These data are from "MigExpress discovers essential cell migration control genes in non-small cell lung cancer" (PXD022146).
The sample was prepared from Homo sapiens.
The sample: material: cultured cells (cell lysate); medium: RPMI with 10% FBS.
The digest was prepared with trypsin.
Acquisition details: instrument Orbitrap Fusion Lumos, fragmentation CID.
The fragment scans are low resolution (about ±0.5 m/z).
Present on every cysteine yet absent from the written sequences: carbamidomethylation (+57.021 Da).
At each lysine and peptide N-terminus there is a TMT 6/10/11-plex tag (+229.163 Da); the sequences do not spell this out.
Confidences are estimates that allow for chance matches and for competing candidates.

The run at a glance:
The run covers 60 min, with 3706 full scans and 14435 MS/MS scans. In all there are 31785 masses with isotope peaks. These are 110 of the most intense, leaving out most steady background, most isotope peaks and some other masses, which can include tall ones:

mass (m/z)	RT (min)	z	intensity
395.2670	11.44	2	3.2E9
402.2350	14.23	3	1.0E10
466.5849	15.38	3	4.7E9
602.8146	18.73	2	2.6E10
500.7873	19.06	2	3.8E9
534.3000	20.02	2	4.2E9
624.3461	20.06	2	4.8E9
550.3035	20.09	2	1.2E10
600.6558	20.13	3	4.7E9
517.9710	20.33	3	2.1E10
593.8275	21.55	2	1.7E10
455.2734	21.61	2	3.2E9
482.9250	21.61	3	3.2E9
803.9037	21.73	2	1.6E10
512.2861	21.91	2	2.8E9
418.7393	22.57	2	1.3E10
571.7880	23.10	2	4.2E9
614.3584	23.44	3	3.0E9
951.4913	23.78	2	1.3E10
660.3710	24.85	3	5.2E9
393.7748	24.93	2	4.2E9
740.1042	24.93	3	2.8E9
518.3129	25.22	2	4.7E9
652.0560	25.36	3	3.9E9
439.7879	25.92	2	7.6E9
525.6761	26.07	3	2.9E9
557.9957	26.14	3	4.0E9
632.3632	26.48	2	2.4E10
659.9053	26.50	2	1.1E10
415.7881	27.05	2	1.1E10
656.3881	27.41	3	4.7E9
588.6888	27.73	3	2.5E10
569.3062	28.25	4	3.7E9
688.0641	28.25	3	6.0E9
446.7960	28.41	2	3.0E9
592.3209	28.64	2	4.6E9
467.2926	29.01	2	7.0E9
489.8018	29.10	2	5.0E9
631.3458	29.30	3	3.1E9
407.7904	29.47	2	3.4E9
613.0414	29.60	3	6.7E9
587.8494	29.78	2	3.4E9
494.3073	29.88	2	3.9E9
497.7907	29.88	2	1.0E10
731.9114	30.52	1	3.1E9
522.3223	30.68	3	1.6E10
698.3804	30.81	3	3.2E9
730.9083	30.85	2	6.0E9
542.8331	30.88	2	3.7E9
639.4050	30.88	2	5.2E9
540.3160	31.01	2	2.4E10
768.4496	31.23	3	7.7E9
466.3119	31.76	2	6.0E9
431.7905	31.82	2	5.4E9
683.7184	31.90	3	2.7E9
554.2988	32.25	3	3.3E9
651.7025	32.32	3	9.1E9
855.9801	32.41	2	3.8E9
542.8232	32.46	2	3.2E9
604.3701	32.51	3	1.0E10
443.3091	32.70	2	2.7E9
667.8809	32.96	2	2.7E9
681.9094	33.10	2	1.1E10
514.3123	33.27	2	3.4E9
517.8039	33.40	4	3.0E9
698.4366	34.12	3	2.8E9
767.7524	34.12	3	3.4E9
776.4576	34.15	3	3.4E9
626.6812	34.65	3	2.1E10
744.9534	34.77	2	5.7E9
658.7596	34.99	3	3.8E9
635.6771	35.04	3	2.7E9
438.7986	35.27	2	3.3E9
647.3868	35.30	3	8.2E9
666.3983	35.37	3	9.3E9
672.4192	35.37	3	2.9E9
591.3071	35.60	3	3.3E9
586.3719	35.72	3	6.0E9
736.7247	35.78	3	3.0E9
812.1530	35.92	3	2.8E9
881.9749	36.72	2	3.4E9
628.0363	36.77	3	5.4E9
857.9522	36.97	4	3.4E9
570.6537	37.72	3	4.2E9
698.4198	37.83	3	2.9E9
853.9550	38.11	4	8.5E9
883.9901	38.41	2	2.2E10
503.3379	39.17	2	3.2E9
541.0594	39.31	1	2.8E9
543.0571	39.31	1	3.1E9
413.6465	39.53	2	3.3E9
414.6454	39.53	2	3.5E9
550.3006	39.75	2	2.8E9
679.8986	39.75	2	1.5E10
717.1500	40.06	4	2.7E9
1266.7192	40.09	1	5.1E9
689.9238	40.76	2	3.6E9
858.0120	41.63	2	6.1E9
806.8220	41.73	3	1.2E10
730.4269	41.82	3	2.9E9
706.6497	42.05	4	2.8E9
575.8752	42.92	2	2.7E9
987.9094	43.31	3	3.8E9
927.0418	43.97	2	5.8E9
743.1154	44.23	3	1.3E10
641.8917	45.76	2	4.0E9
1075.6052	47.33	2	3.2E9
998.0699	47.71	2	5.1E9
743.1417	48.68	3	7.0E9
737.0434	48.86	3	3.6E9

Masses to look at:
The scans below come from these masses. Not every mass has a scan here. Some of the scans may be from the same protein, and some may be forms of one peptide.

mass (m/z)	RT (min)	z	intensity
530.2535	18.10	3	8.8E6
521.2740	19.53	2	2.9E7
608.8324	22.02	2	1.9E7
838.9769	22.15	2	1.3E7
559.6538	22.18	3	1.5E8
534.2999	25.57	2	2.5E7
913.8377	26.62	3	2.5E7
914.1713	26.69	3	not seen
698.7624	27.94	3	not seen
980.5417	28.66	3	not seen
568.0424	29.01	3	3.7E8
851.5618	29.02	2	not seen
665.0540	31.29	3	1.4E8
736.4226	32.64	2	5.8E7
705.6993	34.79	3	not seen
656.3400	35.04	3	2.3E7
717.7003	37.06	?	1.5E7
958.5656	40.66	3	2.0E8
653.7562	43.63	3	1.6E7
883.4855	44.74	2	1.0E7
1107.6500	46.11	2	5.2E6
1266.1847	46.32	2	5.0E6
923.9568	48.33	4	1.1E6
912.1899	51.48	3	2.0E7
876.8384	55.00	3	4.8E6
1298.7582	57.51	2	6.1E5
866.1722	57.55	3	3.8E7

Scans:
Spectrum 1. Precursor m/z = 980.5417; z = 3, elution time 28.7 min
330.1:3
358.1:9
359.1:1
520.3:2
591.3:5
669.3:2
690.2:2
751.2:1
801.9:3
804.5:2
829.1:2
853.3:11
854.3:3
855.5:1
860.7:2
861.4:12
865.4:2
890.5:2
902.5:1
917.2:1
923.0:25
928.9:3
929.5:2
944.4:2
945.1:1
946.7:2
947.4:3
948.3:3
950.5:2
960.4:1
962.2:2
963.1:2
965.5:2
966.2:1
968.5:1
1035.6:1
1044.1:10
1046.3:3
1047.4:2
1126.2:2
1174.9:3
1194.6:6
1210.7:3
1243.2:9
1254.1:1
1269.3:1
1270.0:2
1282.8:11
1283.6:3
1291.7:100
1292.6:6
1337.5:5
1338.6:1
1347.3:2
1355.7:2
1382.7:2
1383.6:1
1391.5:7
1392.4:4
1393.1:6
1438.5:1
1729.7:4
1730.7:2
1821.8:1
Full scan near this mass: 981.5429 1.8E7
Peak labels: [(591.3, "y_4"), (853.3, "y_6 +YV"), (1337.5, "y_11"), (1046.3, "y_18^2"), (1194.6, "y_21^2 +PSI"), (1243.2, "y_22^2 +P"), (1291.7, "y_23^2 +P"), (861.4, "y_23^3"), (358.1, "b_1 +Q"), (801.9, "b_13^2"), (1044.1, "b_18^2"), (1174.9, "b_20^2 +YV"), (1210.7, "b_21^2 +A"), (1355.7, "b_11-18"), (330.1, "a_1"), (1282.8, "b_23^2 or y_23-18^2"), (359.1, "b_1 isotope"), (854.3, "y_6 isotope"), (1338.6, "y_11 isotope")]
Possible peptides:
* QPPPSIRLPSAQTPNGTDYVASGK [0.99]
From: Protein PRRC2C (PRRC2C, Q9Y520)

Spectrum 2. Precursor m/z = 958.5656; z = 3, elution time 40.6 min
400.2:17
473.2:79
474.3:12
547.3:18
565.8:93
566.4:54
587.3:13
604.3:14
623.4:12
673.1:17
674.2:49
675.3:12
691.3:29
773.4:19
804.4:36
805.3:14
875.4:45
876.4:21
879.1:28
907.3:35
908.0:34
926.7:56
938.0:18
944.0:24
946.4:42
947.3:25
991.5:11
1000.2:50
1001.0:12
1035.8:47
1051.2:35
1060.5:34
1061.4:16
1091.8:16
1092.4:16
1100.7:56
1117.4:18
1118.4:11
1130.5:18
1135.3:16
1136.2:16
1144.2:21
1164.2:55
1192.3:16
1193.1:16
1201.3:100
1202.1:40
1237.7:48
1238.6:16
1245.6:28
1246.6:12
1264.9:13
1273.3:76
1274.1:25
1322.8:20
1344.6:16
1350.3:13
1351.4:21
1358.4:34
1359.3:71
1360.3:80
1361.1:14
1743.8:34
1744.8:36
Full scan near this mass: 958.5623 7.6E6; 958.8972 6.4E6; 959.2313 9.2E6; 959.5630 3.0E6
Peak labels: [(473.2, "y_2 +PK"), (587.3, "y_3 +N"), (674.2, "y_4 +S"), (773.4, "y_5 +V"), (1130.5, "y_6 +K"), (565.8, "y_6^2"), (1245.6, "y_7 +D"), (623.4, "y_7^2"), (1344.6, "y_8 +V"), (673.1, "y_8^2"), (879.1, "y_12^2"), (907.3, "y_13^2 +G"), (1000.2, "y_15^2 +AN"), (1035.8, "y_16^2 +A"), (1164.2, "y_19^2 +GSL"), (1237.7, "y_20^2 +F"), (1273.3, "y_21^2 +A"), (400.2, "b_2 +VA"), (547.3, "b_3 +F"), (604.3, "b_4 +G"), (691.3, "b_5 +S"), (804.4, "b_6 +L"), (875.4, "b_7 +A"), (946.4, "b_8 +A"), (1060.5, "b_9 +N"), (1117.4, "b_10 +G"), (1743.8, "b_16"), (1051.2, "b_17^2 +K"), (1100.7, "b_18^2 +V"), (1144.2, "b_19^2 +S"), (1201.3, "b_20^2 +N"), (1192.3, "b_20-18^2"), (1091.8, "b_18-18^2 or y_17^2"), (1135.3, "b_19-18^2 or y_18^2"), (474.3, "y_2 isotope"), (675.3, "y_4 isotope"), (805.3, "b_6 isotope"), (876.4, "b_7 isotope"), (947.3, "b_8 isotope"), (1061.4, "b_9 isotope"), (1118.4, "b_10 isotope"), (1246.6, "y_7 isotope"), (1744.8, "b_16 isotope")]
Possible peptides:
* VAFGSLAANGPTTLVDKVSNPK [0.99]
From: Nuclear pore complex protein Nup50 (NUP50, Q9UKX7)

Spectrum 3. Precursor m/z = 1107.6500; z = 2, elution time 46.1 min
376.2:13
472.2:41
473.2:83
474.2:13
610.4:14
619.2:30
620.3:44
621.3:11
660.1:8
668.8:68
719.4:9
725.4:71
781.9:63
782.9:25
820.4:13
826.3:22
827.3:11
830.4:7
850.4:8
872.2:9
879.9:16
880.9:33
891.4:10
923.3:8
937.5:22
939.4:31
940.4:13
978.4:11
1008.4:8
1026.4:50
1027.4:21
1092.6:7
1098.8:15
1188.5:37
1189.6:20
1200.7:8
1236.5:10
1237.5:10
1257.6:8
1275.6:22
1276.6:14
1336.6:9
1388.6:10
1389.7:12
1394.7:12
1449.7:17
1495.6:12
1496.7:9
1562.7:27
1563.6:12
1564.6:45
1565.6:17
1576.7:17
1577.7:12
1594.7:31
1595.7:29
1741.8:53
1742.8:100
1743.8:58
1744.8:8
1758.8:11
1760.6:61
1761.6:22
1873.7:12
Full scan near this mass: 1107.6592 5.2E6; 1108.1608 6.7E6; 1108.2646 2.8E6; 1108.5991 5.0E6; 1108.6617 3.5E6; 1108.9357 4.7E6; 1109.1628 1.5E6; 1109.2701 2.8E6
Peak labels: [(376.2, "y_1 +K"), (473.2, "y_2 +P"), (620.3, "y_3 +F"), (719.4, "y_4 +V"), (820.4, "y_5 +T"), (891.4, "y_6 +A"), (978.4, "y_7 +S"), (1188.5, "y_9 +PL"), (1275.6, "y_10 +S"), (1388.6, "y_11 +L"), (1742.8, "y_14 +PQE"), (872.2, "y_14^2"), (472.2, "b_2 +LE"), (826.3, "b_5 +PQE"), (939.4, "b_6 +L"), (1026.4, "b_7 +S"), (1236.5, "b_9 +PL"), (1394.7, "b_11 +SA"), (1495.6, "b_12 +T"), (1594.7, "b_13 +V"), (1741.8, "b_14 +F"), (1257.6, "y_10-18"), (1008.4, "b_7-18"), (1576.7, "b_13-18"), (1098.8, "precursor-18^2"), (474.2, "y_2 isotope"), (621.3, "y_3 isotope"), (827.3, "b_5 isotope"), (940.4, "b_6 isotope"), (1027.4, "b_7 isotope"), (1189.6, "y_9 isotope"), (1276.6, "y_10 isotope"), (1496.7, "b_12 isotope"), (1595.7, "b_13 isotope"), (1743.8, "y_14 isotope")]
Possible peptides:
* LEPQELSPLSATVFPK [0.99]
From: GON-4-like protein (GON4L, Q3T8J9) (or a close relative)

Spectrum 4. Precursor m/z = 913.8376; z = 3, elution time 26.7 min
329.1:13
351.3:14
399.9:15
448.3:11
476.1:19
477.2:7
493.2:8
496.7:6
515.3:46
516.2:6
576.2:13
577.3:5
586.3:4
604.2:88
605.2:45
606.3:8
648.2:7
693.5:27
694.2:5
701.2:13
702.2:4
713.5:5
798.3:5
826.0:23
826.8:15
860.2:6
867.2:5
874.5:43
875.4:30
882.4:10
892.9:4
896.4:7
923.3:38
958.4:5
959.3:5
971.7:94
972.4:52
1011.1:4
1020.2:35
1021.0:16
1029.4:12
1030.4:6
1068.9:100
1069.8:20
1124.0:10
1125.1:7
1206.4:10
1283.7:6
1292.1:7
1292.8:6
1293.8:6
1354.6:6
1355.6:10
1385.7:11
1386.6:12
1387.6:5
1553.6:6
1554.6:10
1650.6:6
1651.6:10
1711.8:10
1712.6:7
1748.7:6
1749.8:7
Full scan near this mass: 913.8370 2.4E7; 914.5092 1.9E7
Peak labels: [(958.4, "y_6"), (1029.4, "y_7 +A"), (515.3, "y_7^2"), (1385.7, "y_11"), (693.5, "y_11^2"), (1553.6, "y_13 +PA"), (1650.6, "y_14 +P"), (826.0, "y_14^2"), (874.5, "y_15^2 +P"), (923.3, "y_16^2 +P"), (971.7, "y_17^2 +P"), (1020.2, "y_18^2 +P"), (1068.9, "y_19^2 +P"), (1206.4, "y_21^2 +FQ"), (329.1, "b_1 +V"), (476.1, "b_2 +F"), (604.2, "b_3 +Q"), (701.2, "b_4 +P"), (351.3, "b_4^2"), (399.9, "b_5^2 +P"), (1283.7, "b_10"), (1354.6, "b_11 +A"), (1011.1, "y_18-18^2"), (586.3, "b_3-18"), (882.4, "b_16-18^2"), (576.2, "a_3"), (448.3, "b_6^2 or a_2"), (1124.0, "y_20-17^2 or y_20-18^2"), (477.2, "b_2 isotope"), (605.2, "b_3 isotope"), (702.2, "b_4 isotope"), (1030.4, "y_7 isotope"), (1386.6, "y_11 isotope")]
Possible peptides:
* VFQPPPPPPPAPSGDAPAEKER [0.99]
From: Neurabin-2 (PPP1R9B, Q96SB3)

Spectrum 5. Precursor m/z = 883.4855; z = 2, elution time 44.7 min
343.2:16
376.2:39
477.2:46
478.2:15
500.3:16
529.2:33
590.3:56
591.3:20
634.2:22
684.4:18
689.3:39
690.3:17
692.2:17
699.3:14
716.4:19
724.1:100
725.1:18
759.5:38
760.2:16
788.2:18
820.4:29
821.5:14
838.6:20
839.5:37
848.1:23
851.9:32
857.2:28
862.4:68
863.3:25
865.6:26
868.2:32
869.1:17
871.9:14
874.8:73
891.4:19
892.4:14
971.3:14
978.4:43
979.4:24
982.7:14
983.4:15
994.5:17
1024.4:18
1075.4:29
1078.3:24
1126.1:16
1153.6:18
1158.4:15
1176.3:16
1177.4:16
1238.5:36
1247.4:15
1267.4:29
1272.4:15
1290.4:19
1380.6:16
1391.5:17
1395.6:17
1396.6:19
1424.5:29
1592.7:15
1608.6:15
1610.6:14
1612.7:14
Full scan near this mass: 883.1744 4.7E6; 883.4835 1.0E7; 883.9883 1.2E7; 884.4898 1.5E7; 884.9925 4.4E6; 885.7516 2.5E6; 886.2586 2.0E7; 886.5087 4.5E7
Peak labels: -
Possible peptides: unassigned

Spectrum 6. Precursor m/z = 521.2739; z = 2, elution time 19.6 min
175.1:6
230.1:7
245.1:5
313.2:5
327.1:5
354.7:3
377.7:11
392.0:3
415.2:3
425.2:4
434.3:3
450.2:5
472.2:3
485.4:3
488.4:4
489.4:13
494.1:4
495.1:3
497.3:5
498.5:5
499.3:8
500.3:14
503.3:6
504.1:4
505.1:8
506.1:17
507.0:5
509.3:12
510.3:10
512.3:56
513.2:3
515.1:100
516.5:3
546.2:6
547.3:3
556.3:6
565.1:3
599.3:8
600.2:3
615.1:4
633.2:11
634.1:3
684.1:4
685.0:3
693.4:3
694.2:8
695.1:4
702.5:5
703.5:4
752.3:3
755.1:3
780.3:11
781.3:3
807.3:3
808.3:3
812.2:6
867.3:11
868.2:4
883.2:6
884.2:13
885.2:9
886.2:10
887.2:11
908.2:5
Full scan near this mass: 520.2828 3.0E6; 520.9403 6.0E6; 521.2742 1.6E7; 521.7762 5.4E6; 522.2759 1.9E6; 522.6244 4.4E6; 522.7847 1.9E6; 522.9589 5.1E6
Peak labels: [(175.1, "y_1 +R"), (684.1, "y_6"), (415.2, "b_3 +GAG"), (546.2, "b_4 +M"), (633.2, "b_5 +S"), (780.3, "b_6 +F"), (867.3, "b_7 +S"), (245.1, "y_2-17"), (752.3, "a_6"), (512.3, "precursor-18^2"), (547.3, "b_4 isotope"), (634.1, "b_5 isotope"), (781.3, "b_6 isotope"), (868.2, "b_7 isotope")]
Possible peptides:
* GAGMSFSR [0.99]
From: E3 ubiquitin-protein ligase RNF123 (RNF123, Q5XPI4)

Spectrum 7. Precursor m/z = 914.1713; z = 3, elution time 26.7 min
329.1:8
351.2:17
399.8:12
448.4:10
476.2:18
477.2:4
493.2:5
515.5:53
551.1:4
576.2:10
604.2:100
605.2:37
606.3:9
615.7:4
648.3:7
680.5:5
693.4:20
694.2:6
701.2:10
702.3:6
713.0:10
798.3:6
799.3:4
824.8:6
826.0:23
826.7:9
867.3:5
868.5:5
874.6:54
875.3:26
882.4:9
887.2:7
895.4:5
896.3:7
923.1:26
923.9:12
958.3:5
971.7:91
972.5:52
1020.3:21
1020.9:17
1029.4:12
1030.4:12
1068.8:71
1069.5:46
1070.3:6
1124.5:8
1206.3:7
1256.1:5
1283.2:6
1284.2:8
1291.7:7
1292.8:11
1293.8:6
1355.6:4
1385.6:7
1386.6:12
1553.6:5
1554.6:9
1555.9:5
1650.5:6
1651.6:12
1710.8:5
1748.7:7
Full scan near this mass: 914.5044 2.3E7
Peak labels: [(958.3, "y_6"), (1029.4, "y_7 +A"), (515.5, "y_7^2"), (1385.6, "y_11"), (693.4, "y_11^2"), (1553.6, "y_13 +PA"), (826.0, "y_14^2 +P"), (551.1, "y_14^3"), (874.6, "y_15^2 +P"), (923.1, "y_16^2 +P"), (615.7, "y_16^3"), (971.7, "y_17^2 +P"), (1020.3, "y_18^2 +P"), (680.5, "y_18^3"), (1068.8, "y_19^2 +P"), (713.0, "y_19^3"), (1206.3, "y_21^2 +FQ"), (329.1, "b_1 +V"), (476.2, "b_2 +F"), (604.2, "b_3 +Q"), (701.2, "b_4 +P"), (351.2, "b_4^2"), (399.8, "b_5^2 +P"), (895.4, "b_6 +P"), (1710.8, "b_15"), (1283.2, "b_21^2"), (882.4, "b_16-18^2"), (576.2, "a_3"), (867.3, "a_6"), (448.4, "b_6^2 or a_2"), (477.2, "b_2 isotope"), (605.2, "b_3 isotope"), (702.3, "b_4 isotope")]
Possible peptides:
* VFQPPPPPPPAPSGDAPAEKER isolated at M+1 [0.99]
From: Neurabin-2 (PPP1R9B, Q96SB3)

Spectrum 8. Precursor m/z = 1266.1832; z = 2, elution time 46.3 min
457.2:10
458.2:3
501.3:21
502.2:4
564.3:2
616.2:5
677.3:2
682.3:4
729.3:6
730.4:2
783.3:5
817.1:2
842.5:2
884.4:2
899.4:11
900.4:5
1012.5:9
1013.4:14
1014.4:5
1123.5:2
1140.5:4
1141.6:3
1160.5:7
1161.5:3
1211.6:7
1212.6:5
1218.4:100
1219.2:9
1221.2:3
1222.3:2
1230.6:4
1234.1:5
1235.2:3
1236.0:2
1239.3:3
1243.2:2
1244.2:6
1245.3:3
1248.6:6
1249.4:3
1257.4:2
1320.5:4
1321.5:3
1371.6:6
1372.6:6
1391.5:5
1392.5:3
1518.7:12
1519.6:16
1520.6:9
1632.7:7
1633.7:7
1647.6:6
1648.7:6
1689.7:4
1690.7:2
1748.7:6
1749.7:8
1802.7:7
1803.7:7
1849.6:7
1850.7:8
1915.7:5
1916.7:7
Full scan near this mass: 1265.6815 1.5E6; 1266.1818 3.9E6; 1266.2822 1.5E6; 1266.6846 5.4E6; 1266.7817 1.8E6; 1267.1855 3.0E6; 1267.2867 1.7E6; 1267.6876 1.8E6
Peak labels: [(501.3, "y_4"), (616.2, "y_5 +D"), (729.3, "y_6 +I"), (842.5, "y_7 +I"), (899.4, "y_8 +G"), (1012.5, "y_9 +L"), (1140.5, "y_10 +Q"), (1211.6, "y_11 +A"), (1371.6, "y_12 +C"), (1518.7, "y_13 +F"), (1748.7, "y_15 +TE"), (457.2, "b_2 +IN"), (682.3, "b_4 +PQ"), (783.3, "b_5 +T"), (884.4, "b_6 +T"), (1013.4, "b_7 +E"), (1160.5, "b_8 +F"), (1320.5, "b_9 +C"), (1391.5, "b_10 +A"), (1519.6, "b_11 +Q"), (1632.7, "b_12 +L"), (1689.7, "b_13 +G"), (1802.7, "b_14 +I"), (1915.7, "b_15 +I"), (1123.5, "y_10-17"), (458.2, "b_2 isotope"), (502.2, "y_4 isotope"), (730.4, "y_6 isotope"), (900.4, "y_8 isotope"), (1014.4, "b_7 isotope"), (1141.6, "y_10 isotope"), (1161.5, "b_8 isotope"), (1212.6, "y_11 isotope"), (1321.5, "b_9 isotope"), (1372.6, "y_12 isotope"), (1392.5, "b_10 isotope"), (1520.6, "b_11 isotope"), (1633.7, "b_12 isotope"), (1690.7, "b_13 isotope"), (1803.7, "b_14 isotope"), (1916.7, "b_15 isotope")]
Possible peptides:
* INPQTTEFCAQLGIIDINVR [0.99]
From: Lariat debranching enzyme (DBR1, Q9UK59)

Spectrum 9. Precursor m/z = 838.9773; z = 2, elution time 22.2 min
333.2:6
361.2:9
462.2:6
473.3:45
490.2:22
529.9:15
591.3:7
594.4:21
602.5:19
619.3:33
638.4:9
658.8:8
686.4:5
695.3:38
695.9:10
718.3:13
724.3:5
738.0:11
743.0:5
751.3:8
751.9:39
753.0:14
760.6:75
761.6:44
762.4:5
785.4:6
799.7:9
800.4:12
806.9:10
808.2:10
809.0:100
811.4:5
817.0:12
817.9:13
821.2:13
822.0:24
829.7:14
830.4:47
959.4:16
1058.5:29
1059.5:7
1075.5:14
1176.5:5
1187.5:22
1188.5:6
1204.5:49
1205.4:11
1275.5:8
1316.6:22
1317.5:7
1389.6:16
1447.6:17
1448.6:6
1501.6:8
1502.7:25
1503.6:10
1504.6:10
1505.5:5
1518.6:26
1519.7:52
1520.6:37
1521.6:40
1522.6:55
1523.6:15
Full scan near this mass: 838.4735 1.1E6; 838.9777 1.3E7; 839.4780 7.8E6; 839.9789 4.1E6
Peak labels: [(473.3, "y_4"), (959.4, "y_6 +KE"), (1058.5, "y_7 +V"), (529.9, "y_7^2"), (1187.5, "y_8 +E"), (594.4, "y_8^2"), (1316.6, "y_9 +E"), (658.8, "y_9^2"), (361.2, "b_1 +M"), (490.2, "b_2 +E"), (619.3, "b_3 +E"), (718.3, "b_4 +V"), (1075.5, "b_5 +K"), (1204.5, "b_6 +E"), (1275.5, "b_7 +A"), (638.4, "b_7^2"), (1389.6, "b_8 +N"), (695.3, "b_8^2"), (1502.7, "b_9 +I"), (751.9, "b_9^2"), (333.2, "a_1"), (462.2, "a_2"), (591.3, "a_3"), (1176.5, "a_6"), (829.7, "precursor-18^2"), (1059.5, "y_7 isotope"), (1188.5, "y_8 isotope"), (1205.4, "b_6 isotope"), (1317.5, "y_9 isotope"), (1503.6, "b_9 isotope")]
Possible peptides:
* MEEVKEANIR [0.99]
From: Poly [ADP-ribose] polymerase 1 (PARP1, P09874)

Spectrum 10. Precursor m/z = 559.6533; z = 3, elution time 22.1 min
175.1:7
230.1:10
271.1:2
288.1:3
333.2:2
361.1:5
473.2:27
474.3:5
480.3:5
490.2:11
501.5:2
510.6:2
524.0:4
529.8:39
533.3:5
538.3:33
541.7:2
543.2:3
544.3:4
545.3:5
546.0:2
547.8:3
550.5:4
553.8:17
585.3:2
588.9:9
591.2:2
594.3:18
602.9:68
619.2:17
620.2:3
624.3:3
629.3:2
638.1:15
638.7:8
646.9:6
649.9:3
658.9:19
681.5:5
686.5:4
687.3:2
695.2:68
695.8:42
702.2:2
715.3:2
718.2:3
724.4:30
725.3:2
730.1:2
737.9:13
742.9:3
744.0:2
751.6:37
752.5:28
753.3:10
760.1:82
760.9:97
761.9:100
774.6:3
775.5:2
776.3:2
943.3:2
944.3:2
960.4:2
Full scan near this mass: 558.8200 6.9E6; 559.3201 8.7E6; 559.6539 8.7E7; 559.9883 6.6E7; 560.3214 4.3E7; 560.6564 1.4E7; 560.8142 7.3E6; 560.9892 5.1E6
The same neutral mass as scan 9, at another charge and at about the same time. Recurring here: scan 9's b_3, b_4, b_7^2, b_8^2, b_9^2, y_4, y_7^2 and y_9^2.
Peak labels: [(175.1, "y_1 +R"), (288.1, "y_2 +I"), (473.2, "y_4 +AN"), (480.3, "y_6^2 +KE"), (529.8, "y_7^2 +V"), (658.9, "y_9^2 +EE"), (361.1, "b_1 +M"), (490.2, "b_2 +E"), (619.2, "b_3 +E"), (718.2, "b_4 +V"), (538.3, "b_5^2 +K"), (602.9, "b_6^2 +E"), (638.1, "b_7^2 +A"), (695.2, "b_8^2 +N"), (751.6, "b_9^2 +I"), (271.1, "y_2-17"), (333.2, "a_1"), (591.2, "a_3"), (553.8, "precursor-18^3"), (474.3, "y_4 isotope"), (620.2, "b_3 isotope")]
Possible peptides:
* MEEVKEANIR [0.99]
From: Poly [ADP-ribose] polymerase 1 (PARP1, P09874)

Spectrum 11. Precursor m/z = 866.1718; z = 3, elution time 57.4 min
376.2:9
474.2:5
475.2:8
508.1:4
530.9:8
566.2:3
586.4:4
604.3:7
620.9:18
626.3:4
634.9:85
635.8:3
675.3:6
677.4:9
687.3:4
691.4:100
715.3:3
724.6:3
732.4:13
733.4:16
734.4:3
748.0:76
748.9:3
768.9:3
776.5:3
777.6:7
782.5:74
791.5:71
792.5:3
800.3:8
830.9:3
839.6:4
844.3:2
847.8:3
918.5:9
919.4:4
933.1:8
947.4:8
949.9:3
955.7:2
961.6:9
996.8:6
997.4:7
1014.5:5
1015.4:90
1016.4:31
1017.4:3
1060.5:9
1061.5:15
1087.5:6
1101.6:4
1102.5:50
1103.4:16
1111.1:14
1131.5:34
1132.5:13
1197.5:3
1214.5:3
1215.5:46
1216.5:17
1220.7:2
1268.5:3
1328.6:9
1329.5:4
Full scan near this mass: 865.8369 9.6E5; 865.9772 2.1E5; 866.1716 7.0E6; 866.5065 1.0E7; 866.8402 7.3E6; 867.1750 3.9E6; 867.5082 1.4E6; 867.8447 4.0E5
Peak labels: [(376.2, "y_1 +K"), (475.2, "y_2 +V"), (604.3, "y_3 +E"), (675.3, "y_4 +A"), (732.4, "y_5 +G"), (918.5, "y_6 +W"), (1015.4, "y_7 +P"), (1102.5, "y_8 +S"), (1215.5, "y_9 +L"), (1328.6, "y_10 +I"), (733.4, "y_11^2 +H"), (768.9, "y_12^2 +A"), (955.7, "y_15^2 +LFL"), (687.3, "b_4"), (800.3, "b_5 +L"), (947.4, "b_6 +F"), (1060.5, "b_7 +L"), (530.9, "b_7^2"), (1131.5, "b_8 +A"), (1268.5, "b_9 +H"), (634.9, "b_9^2"), (691.4, "b_10^2 +I"), (748.0, "b_11^2 +L"), (791.5, "b_12^2 +S"), (933.1, "b_14^2 +PW"), (961.6, "b_15^2 +G"), (1061.5, "b_17^2 +AE"), (1111.1, "b_18^2 +V"), (715.3, "y_5-17"), (1197.5, "y_9-18"), (782.5, "b_12-18^2"), (1016.4, "y_7 isotope"), (1103.4, "y_8 isotope"), (1132.5, "b_8 isotope"), (1216.5, "y_9 isotope"), (1329.5, "y_10 isotope")]
Possible peptides:
* SLQELFLAHILSPWGAEVK [0.99]
From: Poly [ADP-ribose] polymerase 1 (PARP1, P09874)

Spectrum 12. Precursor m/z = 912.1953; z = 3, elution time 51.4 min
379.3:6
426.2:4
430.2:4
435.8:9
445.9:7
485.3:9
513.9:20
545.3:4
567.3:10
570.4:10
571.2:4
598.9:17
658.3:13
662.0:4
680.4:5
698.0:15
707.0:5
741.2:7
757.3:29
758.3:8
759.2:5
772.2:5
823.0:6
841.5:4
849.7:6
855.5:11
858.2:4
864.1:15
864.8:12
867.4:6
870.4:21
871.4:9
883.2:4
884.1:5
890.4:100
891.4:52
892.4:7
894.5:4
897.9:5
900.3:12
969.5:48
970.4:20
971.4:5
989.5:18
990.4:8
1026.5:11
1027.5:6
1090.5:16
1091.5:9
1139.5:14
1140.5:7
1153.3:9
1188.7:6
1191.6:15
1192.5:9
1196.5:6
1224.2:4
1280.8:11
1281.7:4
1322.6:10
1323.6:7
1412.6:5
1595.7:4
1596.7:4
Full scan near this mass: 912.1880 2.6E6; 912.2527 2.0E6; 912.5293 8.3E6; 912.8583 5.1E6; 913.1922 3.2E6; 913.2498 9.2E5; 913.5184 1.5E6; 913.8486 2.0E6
Peak labels: [(430.2, "y_4"), (567.3, "y_5 +H"), (680.4, "y_6 +L"), (890.4, "y_8 +PL"), (445.9, "y_8^2"), (989.5, "y_9 +V"), (1090.5, "y_10 +T"), (1191.6, "y_11 +T"), (1322.6, "y_12 +M"), (662.0, "y_12^2"), (1595.7, "y_15 +GSE"), (883.2, "y_17^2 +GL"), (658.3, "b_5"), (757.3, "b_6 +V"), (870.4, "b_7 +L"), (969.5, "b_8 +V"), (485.3, "b_8^2"), (1026.5, "b_9 +G"), (1139.5, "b_10 +L"), (1196.5, "b_11 +G"), (598.9, "b_11^2"), (1412.6, "b_13 +SE"), (707.0, "b_13^2"), (772.2, "b_14^2 +M"), (823.0, "b_15^2 +T"), (1153.3, "b_21^2"), (1188.7, "b_22^2 +A"), (1224.2, "b_23^2 +A"), (1280.8, "b_24^2 +I"), (698.0, "b_13-18^2"), (513.9, "b_9^2 or y_14^3"), (570.4, "y_16^3 or b_10^2"), (864.8, "b_16-18^2 or b_16-17^2"), (758.3, "b_6 isotope"), (871.4, "b_7 isotope"), (891.4, "y_8 isotope"), (970.4, "b_8 isotope"), (990.4, "y_9 isotope"), (1027.5, "b_9 isotope"), (1091.5, "y_10 isotope"), (1140.5, "b_10 isotope"), (1192.5, "y_11 isotope"), (1323.6, "y_12 isotope"), (1596.7, "y_15 isotope")]
Possible peptides:
* SGGNLVLVGLGSEMTTVPLLHAAIR [0.99]
From: Sorbitol dehydrogenase (SORD, Q00796)

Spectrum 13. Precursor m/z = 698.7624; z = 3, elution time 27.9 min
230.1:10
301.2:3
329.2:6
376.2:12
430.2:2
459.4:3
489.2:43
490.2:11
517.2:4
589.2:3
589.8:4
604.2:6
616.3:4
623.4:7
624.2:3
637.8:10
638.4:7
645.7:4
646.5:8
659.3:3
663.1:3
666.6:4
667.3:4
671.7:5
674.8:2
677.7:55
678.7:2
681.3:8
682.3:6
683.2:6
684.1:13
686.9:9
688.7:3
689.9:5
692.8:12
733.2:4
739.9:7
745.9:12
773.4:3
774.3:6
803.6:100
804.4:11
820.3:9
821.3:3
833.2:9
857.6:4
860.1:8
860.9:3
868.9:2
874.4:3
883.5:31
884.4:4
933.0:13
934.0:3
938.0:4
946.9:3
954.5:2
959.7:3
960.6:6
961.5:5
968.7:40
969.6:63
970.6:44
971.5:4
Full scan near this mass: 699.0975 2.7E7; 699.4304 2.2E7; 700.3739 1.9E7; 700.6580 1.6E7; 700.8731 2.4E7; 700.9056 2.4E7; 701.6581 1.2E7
Peak labels: [(376.2, "y_1 +K"), (489.2, "y_2 +I"), (604.2, "y_3 +D"), (733.2, "y_4 +E"), (820.3, "y_5 +S"), (739.9, "y_9^2"), (833.2, "y_11^2 +SV"), (883.5, "y_12^2 +T"), (329.2, "b_1 +V"), (430.2, "b_2 +T"), (517.2, "b_3 +S"), (616.3, "b_4 +V"), (637.8, "b_8^2"), (681.3, "b_9^2 +S"), (745.9, "b_10^2 +E"), (803.6, "b_11^2 +D"), (860.1, "b_12^2 +I"), (301.2, "a_1"), (692.8, "precursor-18^3"), (490.2, "y_2 isotope"), (821.3, "y_5 isotope")]
Possible peptides:
* VTSVSTLKSEDIK [0.99]
From: Heat shock factor protein 1 (HSF1, Q00613)

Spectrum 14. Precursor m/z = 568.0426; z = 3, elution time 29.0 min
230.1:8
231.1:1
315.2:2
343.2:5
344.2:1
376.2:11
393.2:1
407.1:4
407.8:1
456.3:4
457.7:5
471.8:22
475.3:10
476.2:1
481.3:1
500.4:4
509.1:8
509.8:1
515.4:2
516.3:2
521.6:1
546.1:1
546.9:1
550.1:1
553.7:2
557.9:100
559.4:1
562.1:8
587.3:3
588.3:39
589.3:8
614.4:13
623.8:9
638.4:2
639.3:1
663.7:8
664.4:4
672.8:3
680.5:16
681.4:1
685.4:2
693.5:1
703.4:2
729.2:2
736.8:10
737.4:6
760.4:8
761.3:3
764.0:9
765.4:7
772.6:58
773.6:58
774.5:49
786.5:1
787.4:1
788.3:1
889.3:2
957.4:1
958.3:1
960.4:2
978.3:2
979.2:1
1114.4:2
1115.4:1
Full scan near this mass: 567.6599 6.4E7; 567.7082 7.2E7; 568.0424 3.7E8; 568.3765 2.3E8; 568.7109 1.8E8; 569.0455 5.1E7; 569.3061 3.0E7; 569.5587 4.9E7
Peak labels: [(376.2, "y_1 +K"), (475.3, "y_2 +V"), (588.3, "y_3 +I"), (703.4, "y_4 +D"), (760.4, "y_5 +G"), (889.3, "y_6 +E"), (623.8, "y_7^2 +K"), (680.5, "y_8^2 +I"), (343.2, "b_1 +L"), (456.3, "b_2 +I"), (471.8, "b_4^2 +KE"), (500.4, "b_5^2 +G"), (557.9, "b_6^2 +D"), (614.4, "b_7^2 +I"), (663.7, "b_8^2 +V"), (315.2, "a_1"), (562.1, "precursor-18^3"), (476.2, "y_2 isotope"), (589.3, "y_3 isotope"), (761.3, "y_5 isotope")]
Possible peptides:
* LIKEGDIVK [0.60]
* ILKEGDLVK [0.40]
From: ATP synthase F(1) complex subunit alpha, mitochondrial (ATP5F1A, P25705) (or a close relative)

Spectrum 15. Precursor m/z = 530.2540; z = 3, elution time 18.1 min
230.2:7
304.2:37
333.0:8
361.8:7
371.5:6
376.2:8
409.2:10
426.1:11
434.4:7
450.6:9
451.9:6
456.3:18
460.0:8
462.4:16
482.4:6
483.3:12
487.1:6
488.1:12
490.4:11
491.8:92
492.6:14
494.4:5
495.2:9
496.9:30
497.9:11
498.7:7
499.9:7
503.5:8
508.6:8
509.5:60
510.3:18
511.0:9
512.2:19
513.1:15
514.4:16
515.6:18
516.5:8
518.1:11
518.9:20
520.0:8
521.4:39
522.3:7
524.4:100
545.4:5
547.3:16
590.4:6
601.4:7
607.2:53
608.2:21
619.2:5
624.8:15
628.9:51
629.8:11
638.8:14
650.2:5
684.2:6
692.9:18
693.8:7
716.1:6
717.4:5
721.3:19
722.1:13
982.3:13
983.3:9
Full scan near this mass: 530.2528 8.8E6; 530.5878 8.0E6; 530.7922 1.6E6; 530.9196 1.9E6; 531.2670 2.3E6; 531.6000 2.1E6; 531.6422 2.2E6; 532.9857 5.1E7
Peak labels: -
Possible peptides: no reliable match

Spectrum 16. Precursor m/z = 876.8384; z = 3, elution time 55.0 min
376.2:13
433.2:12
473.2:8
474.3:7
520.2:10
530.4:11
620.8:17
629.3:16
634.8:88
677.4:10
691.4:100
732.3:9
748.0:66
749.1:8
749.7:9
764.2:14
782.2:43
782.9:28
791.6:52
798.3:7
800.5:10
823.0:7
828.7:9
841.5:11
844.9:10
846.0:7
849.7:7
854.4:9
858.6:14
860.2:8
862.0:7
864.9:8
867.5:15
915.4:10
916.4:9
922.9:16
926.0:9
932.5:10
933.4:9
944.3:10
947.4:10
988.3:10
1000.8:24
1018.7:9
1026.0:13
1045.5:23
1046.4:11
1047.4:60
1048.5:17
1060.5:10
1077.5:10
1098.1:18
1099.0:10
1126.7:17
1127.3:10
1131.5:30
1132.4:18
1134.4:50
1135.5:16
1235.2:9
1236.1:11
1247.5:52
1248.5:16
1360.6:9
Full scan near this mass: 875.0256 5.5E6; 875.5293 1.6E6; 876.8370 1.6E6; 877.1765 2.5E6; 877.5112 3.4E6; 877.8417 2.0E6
Compared with scan 11, this peptide measures about 32.00 Da heavier. Recurring here: that scan's b_7, b_8, b_9^2, b_10^2, b_11^2, b_12^2, y_1 and y_5. Shifted by that mass, divided by the ion's charge: scan 11's b_17^2 to 1077.5, y_7 to 1047.4, y_8 to 1134.4, y_9 to 1247.5, y_10 to 1360.6.
Peak labels: [(376.2, "y_1 +K"), (732.3, "y_5"), (1047.4, "y_7 +PW[Dioxidation]"), (1134.4, "y_8 +S"), (1247.5, "y_9 +L"), (1360.6, "y_10 +I"), (749.7, "y_11^2 +H"), (841.5, "y_13^2 +LA"), (915.4, "y_14^2 +F"), (947.4, "b_6"), (1060.5, "b_7 +L"), (1131.5, "b_8 +A"), (634.8, "b_9^2 +H"), (691.4, "b_10^2 +I"), (748.0, "b_11^2 +L"), (791.6, "b_12^2 +S"), (1077.5, "b_17^2"), (782.2, "b_5-18 or b_12-18^2"), (1048.5, "y_7 isotope"), (1132.4, "b_8 isotope"), (1135.5, "y_8 isotope"), (1248.5, "y_9 isotope")]
Possible peptides:
* SLQELFLAHILSPW[Dioxidation]GAEVK [0.80]
From: Poly [ADP-ribose] polymerase 1 (PARP1, P09874), if the peptide is right

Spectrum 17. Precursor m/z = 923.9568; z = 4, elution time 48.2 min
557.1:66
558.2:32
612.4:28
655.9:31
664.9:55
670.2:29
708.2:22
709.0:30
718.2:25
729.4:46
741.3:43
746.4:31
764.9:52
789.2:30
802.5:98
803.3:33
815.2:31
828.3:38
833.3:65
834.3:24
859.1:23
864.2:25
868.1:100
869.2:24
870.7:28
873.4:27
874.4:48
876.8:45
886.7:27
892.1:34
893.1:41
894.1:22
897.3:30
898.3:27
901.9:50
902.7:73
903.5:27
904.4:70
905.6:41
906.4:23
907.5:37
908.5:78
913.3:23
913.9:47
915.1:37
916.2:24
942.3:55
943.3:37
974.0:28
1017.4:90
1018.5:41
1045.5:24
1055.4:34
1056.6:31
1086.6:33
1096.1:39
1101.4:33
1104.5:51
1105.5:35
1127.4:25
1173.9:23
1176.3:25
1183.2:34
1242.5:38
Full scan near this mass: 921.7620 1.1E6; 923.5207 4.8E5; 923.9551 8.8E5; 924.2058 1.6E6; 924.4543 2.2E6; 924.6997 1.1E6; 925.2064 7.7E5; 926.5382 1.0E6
Peak labels: [(557.1, "y_5"), (670.2, "y_6 +I"), (741.3, "y_7 +A"), (828.3, "y_8 +S"), (942.3, "y_9 +N"), (1055.4, "y_10 +L"), (1045.5, "y_19^2"), (1183.2, "y_21^2 +FQ"), (833.3, "b_6"), (904.4, "b_7 +A"), (1017.4, "b_8 +I"), (1104.5, "b_9 +S"), (664.9, "b_11^2 +HS"), (802.5, "b_13^2 +FQ"), (974.0, "b_16^2 +MDP"), (1096.1, "b_18^2 +PF"), (1176.3, "b_19^2 +C"), (834.3, "b_6 isotope"), (943.3, "y_9 isotope"), (1018.5, "b_8 isotope"), (1105.5, "b_9 isotope")]
Possible peptides:
* LGSAFQAISHSFQMDPPFCSEALNSAISHTGR [0.99]
From: Sorting nexin-33 (SNX33, Q8WV41)

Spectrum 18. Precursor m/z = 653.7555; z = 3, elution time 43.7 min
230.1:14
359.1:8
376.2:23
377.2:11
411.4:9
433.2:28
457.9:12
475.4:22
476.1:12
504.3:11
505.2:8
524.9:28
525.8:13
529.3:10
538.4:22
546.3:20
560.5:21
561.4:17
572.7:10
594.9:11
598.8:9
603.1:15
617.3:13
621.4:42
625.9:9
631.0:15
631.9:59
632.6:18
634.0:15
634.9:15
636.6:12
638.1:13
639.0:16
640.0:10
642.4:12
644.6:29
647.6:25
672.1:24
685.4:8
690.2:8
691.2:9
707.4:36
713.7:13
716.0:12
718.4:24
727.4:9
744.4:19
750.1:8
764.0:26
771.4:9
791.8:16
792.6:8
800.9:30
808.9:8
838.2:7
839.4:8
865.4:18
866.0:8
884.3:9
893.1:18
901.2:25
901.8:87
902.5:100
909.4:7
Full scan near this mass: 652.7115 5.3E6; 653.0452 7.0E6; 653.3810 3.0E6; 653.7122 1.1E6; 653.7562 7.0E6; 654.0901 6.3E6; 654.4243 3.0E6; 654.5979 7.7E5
Peak labels: [(376.2, "y_1 +K"), (433.2, "y_2 +G"), (546.3, "y_3 +I"), (617.3, "y_4 +A"), (718.4, "y_5 +T"), (538.4, "y_6^2 +K"), (594.9, "y_7^2 +L"), (716.0, "y_9^2 +EL"), (800.9, "y_11^2 +GL"), (359.1, "b_1 +E"), (771.4, "b_5"), (621.4, "b_7^2 +LK"), (672.1, "b_8^2 +T"), (707.4, "b_9^2 +A")]
Possible peptides:
* EGLELLKTAIGK [0.99]
From: Alpha-enolase (ENO1, P06733)

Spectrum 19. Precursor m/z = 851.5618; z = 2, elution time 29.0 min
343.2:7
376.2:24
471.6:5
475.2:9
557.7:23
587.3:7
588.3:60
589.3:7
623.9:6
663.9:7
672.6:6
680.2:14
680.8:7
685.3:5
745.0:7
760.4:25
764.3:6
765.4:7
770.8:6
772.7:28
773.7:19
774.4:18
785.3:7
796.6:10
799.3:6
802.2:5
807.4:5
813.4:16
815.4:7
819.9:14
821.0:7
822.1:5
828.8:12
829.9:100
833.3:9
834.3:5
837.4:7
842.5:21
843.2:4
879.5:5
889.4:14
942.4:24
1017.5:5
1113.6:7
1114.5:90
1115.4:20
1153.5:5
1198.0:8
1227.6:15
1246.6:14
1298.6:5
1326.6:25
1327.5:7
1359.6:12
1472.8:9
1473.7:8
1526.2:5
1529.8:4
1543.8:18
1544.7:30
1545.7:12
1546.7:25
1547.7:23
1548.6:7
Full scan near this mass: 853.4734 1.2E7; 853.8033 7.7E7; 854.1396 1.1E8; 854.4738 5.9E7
Peak labels: [(376.2, "y_1 +K"), (475.2, "y_2 +V"), (588.3, "y_3 +I"), (760.4, "y_5 +GD"), (889.4, "y_6 +E"), (1246.6, "y_7 +K"), (623.9, "y_7^2"), (1359.6, "y_8 +I"), (680.2, "y_8^2"), (813.4, "b_3 +LIK"), (942.4, "b_4 +E"), (1114.5, "b_6 +GD"), (557.7, "b_6^2"), (1227.6, "b_7 +I"), (1326.6, "b_8 +V"), (685.3, "y_4-18"), (796.6, "b_3-17"), (785.3, "a_3"), (1298.6, "a_8"), (842.5, "precursor-18^2"), (589.3, "y_3 isotope"), (1115.4, "b_6 isotope"), (1327.5, "b_8 isotope")]
Possible peptides:
* LIKEGDIVK [0.60]
* ILKEGDLVK [0.40]
From: ATP synthase F(1) complex subunit alpha, mitochondrial (ATP5F1A, P25705) (or a close relative)

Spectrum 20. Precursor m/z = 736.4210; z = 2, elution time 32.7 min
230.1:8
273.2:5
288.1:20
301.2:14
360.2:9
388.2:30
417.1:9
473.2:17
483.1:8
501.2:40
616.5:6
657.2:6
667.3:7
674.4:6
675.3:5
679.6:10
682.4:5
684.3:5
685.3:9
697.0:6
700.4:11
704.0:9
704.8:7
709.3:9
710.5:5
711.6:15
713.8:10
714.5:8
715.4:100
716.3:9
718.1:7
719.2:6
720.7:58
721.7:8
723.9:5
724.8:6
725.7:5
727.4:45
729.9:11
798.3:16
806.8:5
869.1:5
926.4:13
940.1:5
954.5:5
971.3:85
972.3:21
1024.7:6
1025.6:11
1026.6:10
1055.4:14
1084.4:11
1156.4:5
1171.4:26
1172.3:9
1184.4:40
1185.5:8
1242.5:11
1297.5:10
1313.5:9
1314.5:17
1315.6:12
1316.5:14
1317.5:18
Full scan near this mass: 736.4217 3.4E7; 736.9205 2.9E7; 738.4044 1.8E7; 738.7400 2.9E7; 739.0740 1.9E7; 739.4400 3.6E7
Peak labels: [(288.1, "y_2 +LR"), (417.1, "y_3 +E"), (971.3, "y_8"), (1084.4, "y_9 +L"), (1171.4, "y_10 +S"), (301.2, "b_1 +A"), (388.2, "b_2 +S"), (501.2, "b_3 +L"), (685.3, "b_5 +PS"), (798.3, "b_6 +I"), (926.4, "b_7 +Q"), (1055.4, "b_8 +E"), (1184.4, "b_9 +E"), (1297.5, "b_10 +L"), (483.1, "b_3-18"), (667.3, "b_5-18"), (273.2, "a_1"), (360.2, "a_2"), (473.2, "a_3"), (1156.4, "a_9"), (727.4, "precursor-18^2"), (972.3, "y_8 isotope"), (1172.3, "y_10 isotope"), (1185.5, "b_9 isotope")]
Possible peptides:
* ASLPSIQEELR [0.99]
From: GON-4-like protein (GON4L, Q3T8J9) (or a close relative)

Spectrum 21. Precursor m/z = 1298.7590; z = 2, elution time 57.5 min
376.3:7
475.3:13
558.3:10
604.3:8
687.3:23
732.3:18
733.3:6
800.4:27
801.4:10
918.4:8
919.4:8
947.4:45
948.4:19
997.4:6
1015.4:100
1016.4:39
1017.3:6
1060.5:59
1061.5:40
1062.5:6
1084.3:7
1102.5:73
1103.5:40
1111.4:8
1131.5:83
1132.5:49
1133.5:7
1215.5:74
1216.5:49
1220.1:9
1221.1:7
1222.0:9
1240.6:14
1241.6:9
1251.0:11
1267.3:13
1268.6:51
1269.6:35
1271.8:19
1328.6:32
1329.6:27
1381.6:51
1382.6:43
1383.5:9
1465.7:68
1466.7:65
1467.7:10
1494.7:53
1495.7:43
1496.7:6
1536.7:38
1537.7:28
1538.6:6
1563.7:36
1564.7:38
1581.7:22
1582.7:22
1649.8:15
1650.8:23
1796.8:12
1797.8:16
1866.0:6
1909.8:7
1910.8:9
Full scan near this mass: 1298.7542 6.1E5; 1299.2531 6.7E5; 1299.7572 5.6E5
Same neutral mass as scan 11, in a different charge state and at about the same time. The peaks in common include scan 11's y_2, y_3, y_5, y_6, y_7, y_8, y_9 and y_10.
Peak labels: [(376.3, "y_1 +K"), (475.3, "y_2 +V"), (604.3, "y_3 +E"), (732.3, "y_5 +GA"), (918.4, "y_6 +W"), (1015.4, "y_7 +P"), (1102.5, "y_8 +S"), (1215.5, "y_9 +L"), (1328.6, "y_10 +I"), (1465.7, "y_11 +H"), (1536.7, "y_12 +A"), (1649.8, "y_13 +L"), (1796.8, "y_14 +F"), (558.3, "b_3 +SLQ"), (687.3, "b_4 +E"), (800.4, "b_5 +L"), (947.4, "b_6 +F"), (1060.5, "b_7 +L"), (1131.5, "b_8 +A"), (1268.6, "b_9 +H"), (1381.6, "b_10 +I"), (1494.7, "b_11 +L"), (1581.7, "b_12 +S"), (997.4, "y_7-18"), (1563.7, "b_12-18"), (1564.7, "b_12-17"), (919.4, "a_6"), (1240.6, "a_9"), (801.4, "b_5 isotope"), (948.4, "b_6 isotope"), (1016.4, "y_7 isotope"), (1061.5, "b_7 isotope"), (1103.5, "y_8 isotope"), (1132.5, "b_8 isotope"), (1216.5, "y_9 isotope"), (1269.6, "b_9 isotope"), (1329.6, "y_10 isotope"), (1382.6, "b_10 isotope"), (1466.7, "y_11 isotope"), (1495.7, "b_11 isotope"), (1537.7, "y_12 isotope"), (1582.7, "b_12 isotope"), (1797.8, "y_14 isotope")]
Possible peptides:
* SLQELFLAHILSPWGAEVK [0.99]
From: Poly [ADP-ribose] polymerase 1 (PARP1, P09874)

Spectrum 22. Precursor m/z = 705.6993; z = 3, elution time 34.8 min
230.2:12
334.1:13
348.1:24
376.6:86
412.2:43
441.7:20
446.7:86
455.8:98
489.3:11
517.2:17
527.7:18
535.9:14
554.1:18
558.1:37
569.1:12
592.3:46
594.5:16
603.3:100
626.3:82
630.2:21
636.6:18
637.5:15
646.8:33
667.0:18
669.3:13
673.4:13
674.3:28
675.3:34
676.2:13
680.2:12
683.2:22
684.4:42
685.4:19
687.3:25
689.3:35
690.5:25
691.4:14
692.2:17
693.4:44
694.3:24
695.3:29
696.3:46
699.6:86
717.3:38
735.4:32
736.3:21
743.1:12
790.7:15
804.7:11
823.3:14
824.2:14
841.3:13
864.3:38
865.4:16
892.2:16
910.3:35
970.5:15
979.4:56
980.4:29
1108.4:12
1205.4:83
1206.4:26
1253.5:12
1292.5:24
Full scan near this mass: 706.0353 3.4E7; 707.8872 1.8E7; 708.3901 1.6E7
Peak labels: [(517.2, "y_5"), (630.2, "y_6 +L"), (717.3, "y_7 +S"), (864.3, "y_8 +F"), (979.4, "y_9 +D"), (1108.4, "y_10 +E"), (1205.4, "y_11 +P"), (603.3, "y_11^2"), (1292.5, "y_12 +S"), (646.8, "y_12^2"), (558.1, "b_3 +WAA"), (695.3, "b_4 +H"), (348.1, "b_4^2"), (376.6, "b_5^2 +G"), (823.3, "b_6 +A"), (412.2, "b_6^2"), (910.3, "b_7 +S"), (455.8, "b_7^2"), (569.1, "b_9^2 +PE"), (626.3, "b_10^2 +D"), (743.1, "b_12^2 +FS"), (673.4, "y_13-18^2"), (790.7, "b_13-18^2"), (841.3, "b_14-18^2 or y_17-18^2"), (865.4, "y_8 isotope"), (980.4, "y_9 isotope"), (1206.4, "y_11 isotope")]
Possible peptides:
* WAAHGASPEDFSLTLGAR [0.99]
From: Pleckstrin homology-like domain family B member 1 (PHLDB1, Q86UU1)

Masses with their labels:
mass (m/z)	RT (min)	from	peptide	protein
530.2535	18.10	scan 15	not assigned	-
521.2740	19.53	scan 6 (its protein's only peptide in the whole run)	GAGMSFSR	RNF123 (rests on one peptide)
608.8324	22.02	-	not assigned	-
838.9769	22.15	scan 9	MEEVKEANIR	PARP1
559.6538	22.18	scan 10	MEEVKEANIR	PARP1
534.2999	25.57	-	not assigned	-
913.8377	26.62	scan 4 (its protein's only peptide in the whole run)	VFQPPPPPPPAPSGDAPAEKER	PPP1R9B (rests on one peptide)
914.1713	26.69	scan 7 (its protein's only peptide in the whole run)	VFQPPPPPPPAPSGDAPAEKER isolated at M+1	PPP1R9B (rests on one peptide)
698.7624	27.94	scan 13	VTSVSTLKSEDIK	HSF1
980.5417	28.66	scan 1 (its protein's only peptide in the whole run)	QPPPSIRLPSAQTPNGTDYVASGK	PRRC2C (rests on one peptide)
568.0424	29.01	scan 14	LIKEGDIVK (I or L uncertain)	ATP5F1A (or a close relative)
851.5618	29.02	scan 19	LIKEGDIVK (I or L uncertain)	ATP5F1A (or a close relative)
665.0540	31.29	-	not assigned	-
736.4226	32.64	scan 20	ASLPSIQEELR	GON4L (or a close relative)
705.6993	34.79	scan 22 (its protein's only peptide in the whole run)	WAAHGASPEDFSLTLGAR	PHLDB1 (rests on one peptide)
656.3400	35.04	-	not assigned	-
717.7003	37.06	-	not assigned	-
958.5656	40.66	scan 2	VAFGSLAANGPTTLVDKVSNPK	NUP50
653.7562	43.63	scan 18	EGLELLKTAIGK	ENO1
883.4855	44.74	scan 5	not assigned	-
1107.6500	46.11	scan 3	LEPQELSPLSATVFPK	GON4L (or a close relative)
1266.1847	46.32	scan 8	INPQTTEFCAQLGIIDINVR	DBR1
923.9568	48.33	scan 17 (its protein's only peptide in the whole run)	LGSAFQAISHSFQMDPPFCSEALNSAISHTGR	SNX33 (rests on one peptide)
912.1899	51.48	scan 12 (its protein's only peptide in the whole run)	SGGNLVLVGLGSEMTTVPLLHAAIR	SORD (rests on one peptide)
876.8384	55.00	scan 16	SLQELFLAHILSPW[Dioxidation]GAEVK (uncertain)	PARP1, if the peptide is right
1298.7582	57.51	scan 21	SLQELFLAHILSPWGAEVK	PARP1
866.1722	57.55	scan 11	SLQELFLAHILSPWGAEVK	PARP1

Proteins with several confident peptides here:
- Scans 3 and 20: 2 peptides of GON-4-like protein (GON4L, Q3T8J9). These scans cover residues 922-932 and 1249-1264 of its 2241 residues. Each could also come from a close relative.
- Scans 9, 10, 11 and 21: 2 peptides of Poly [ADP-ribose] polymerase 1 (PARP1, P09874). These scans cover residues 443-452 and 468-486 of its 1014 residues. Scan 16 may belong here too.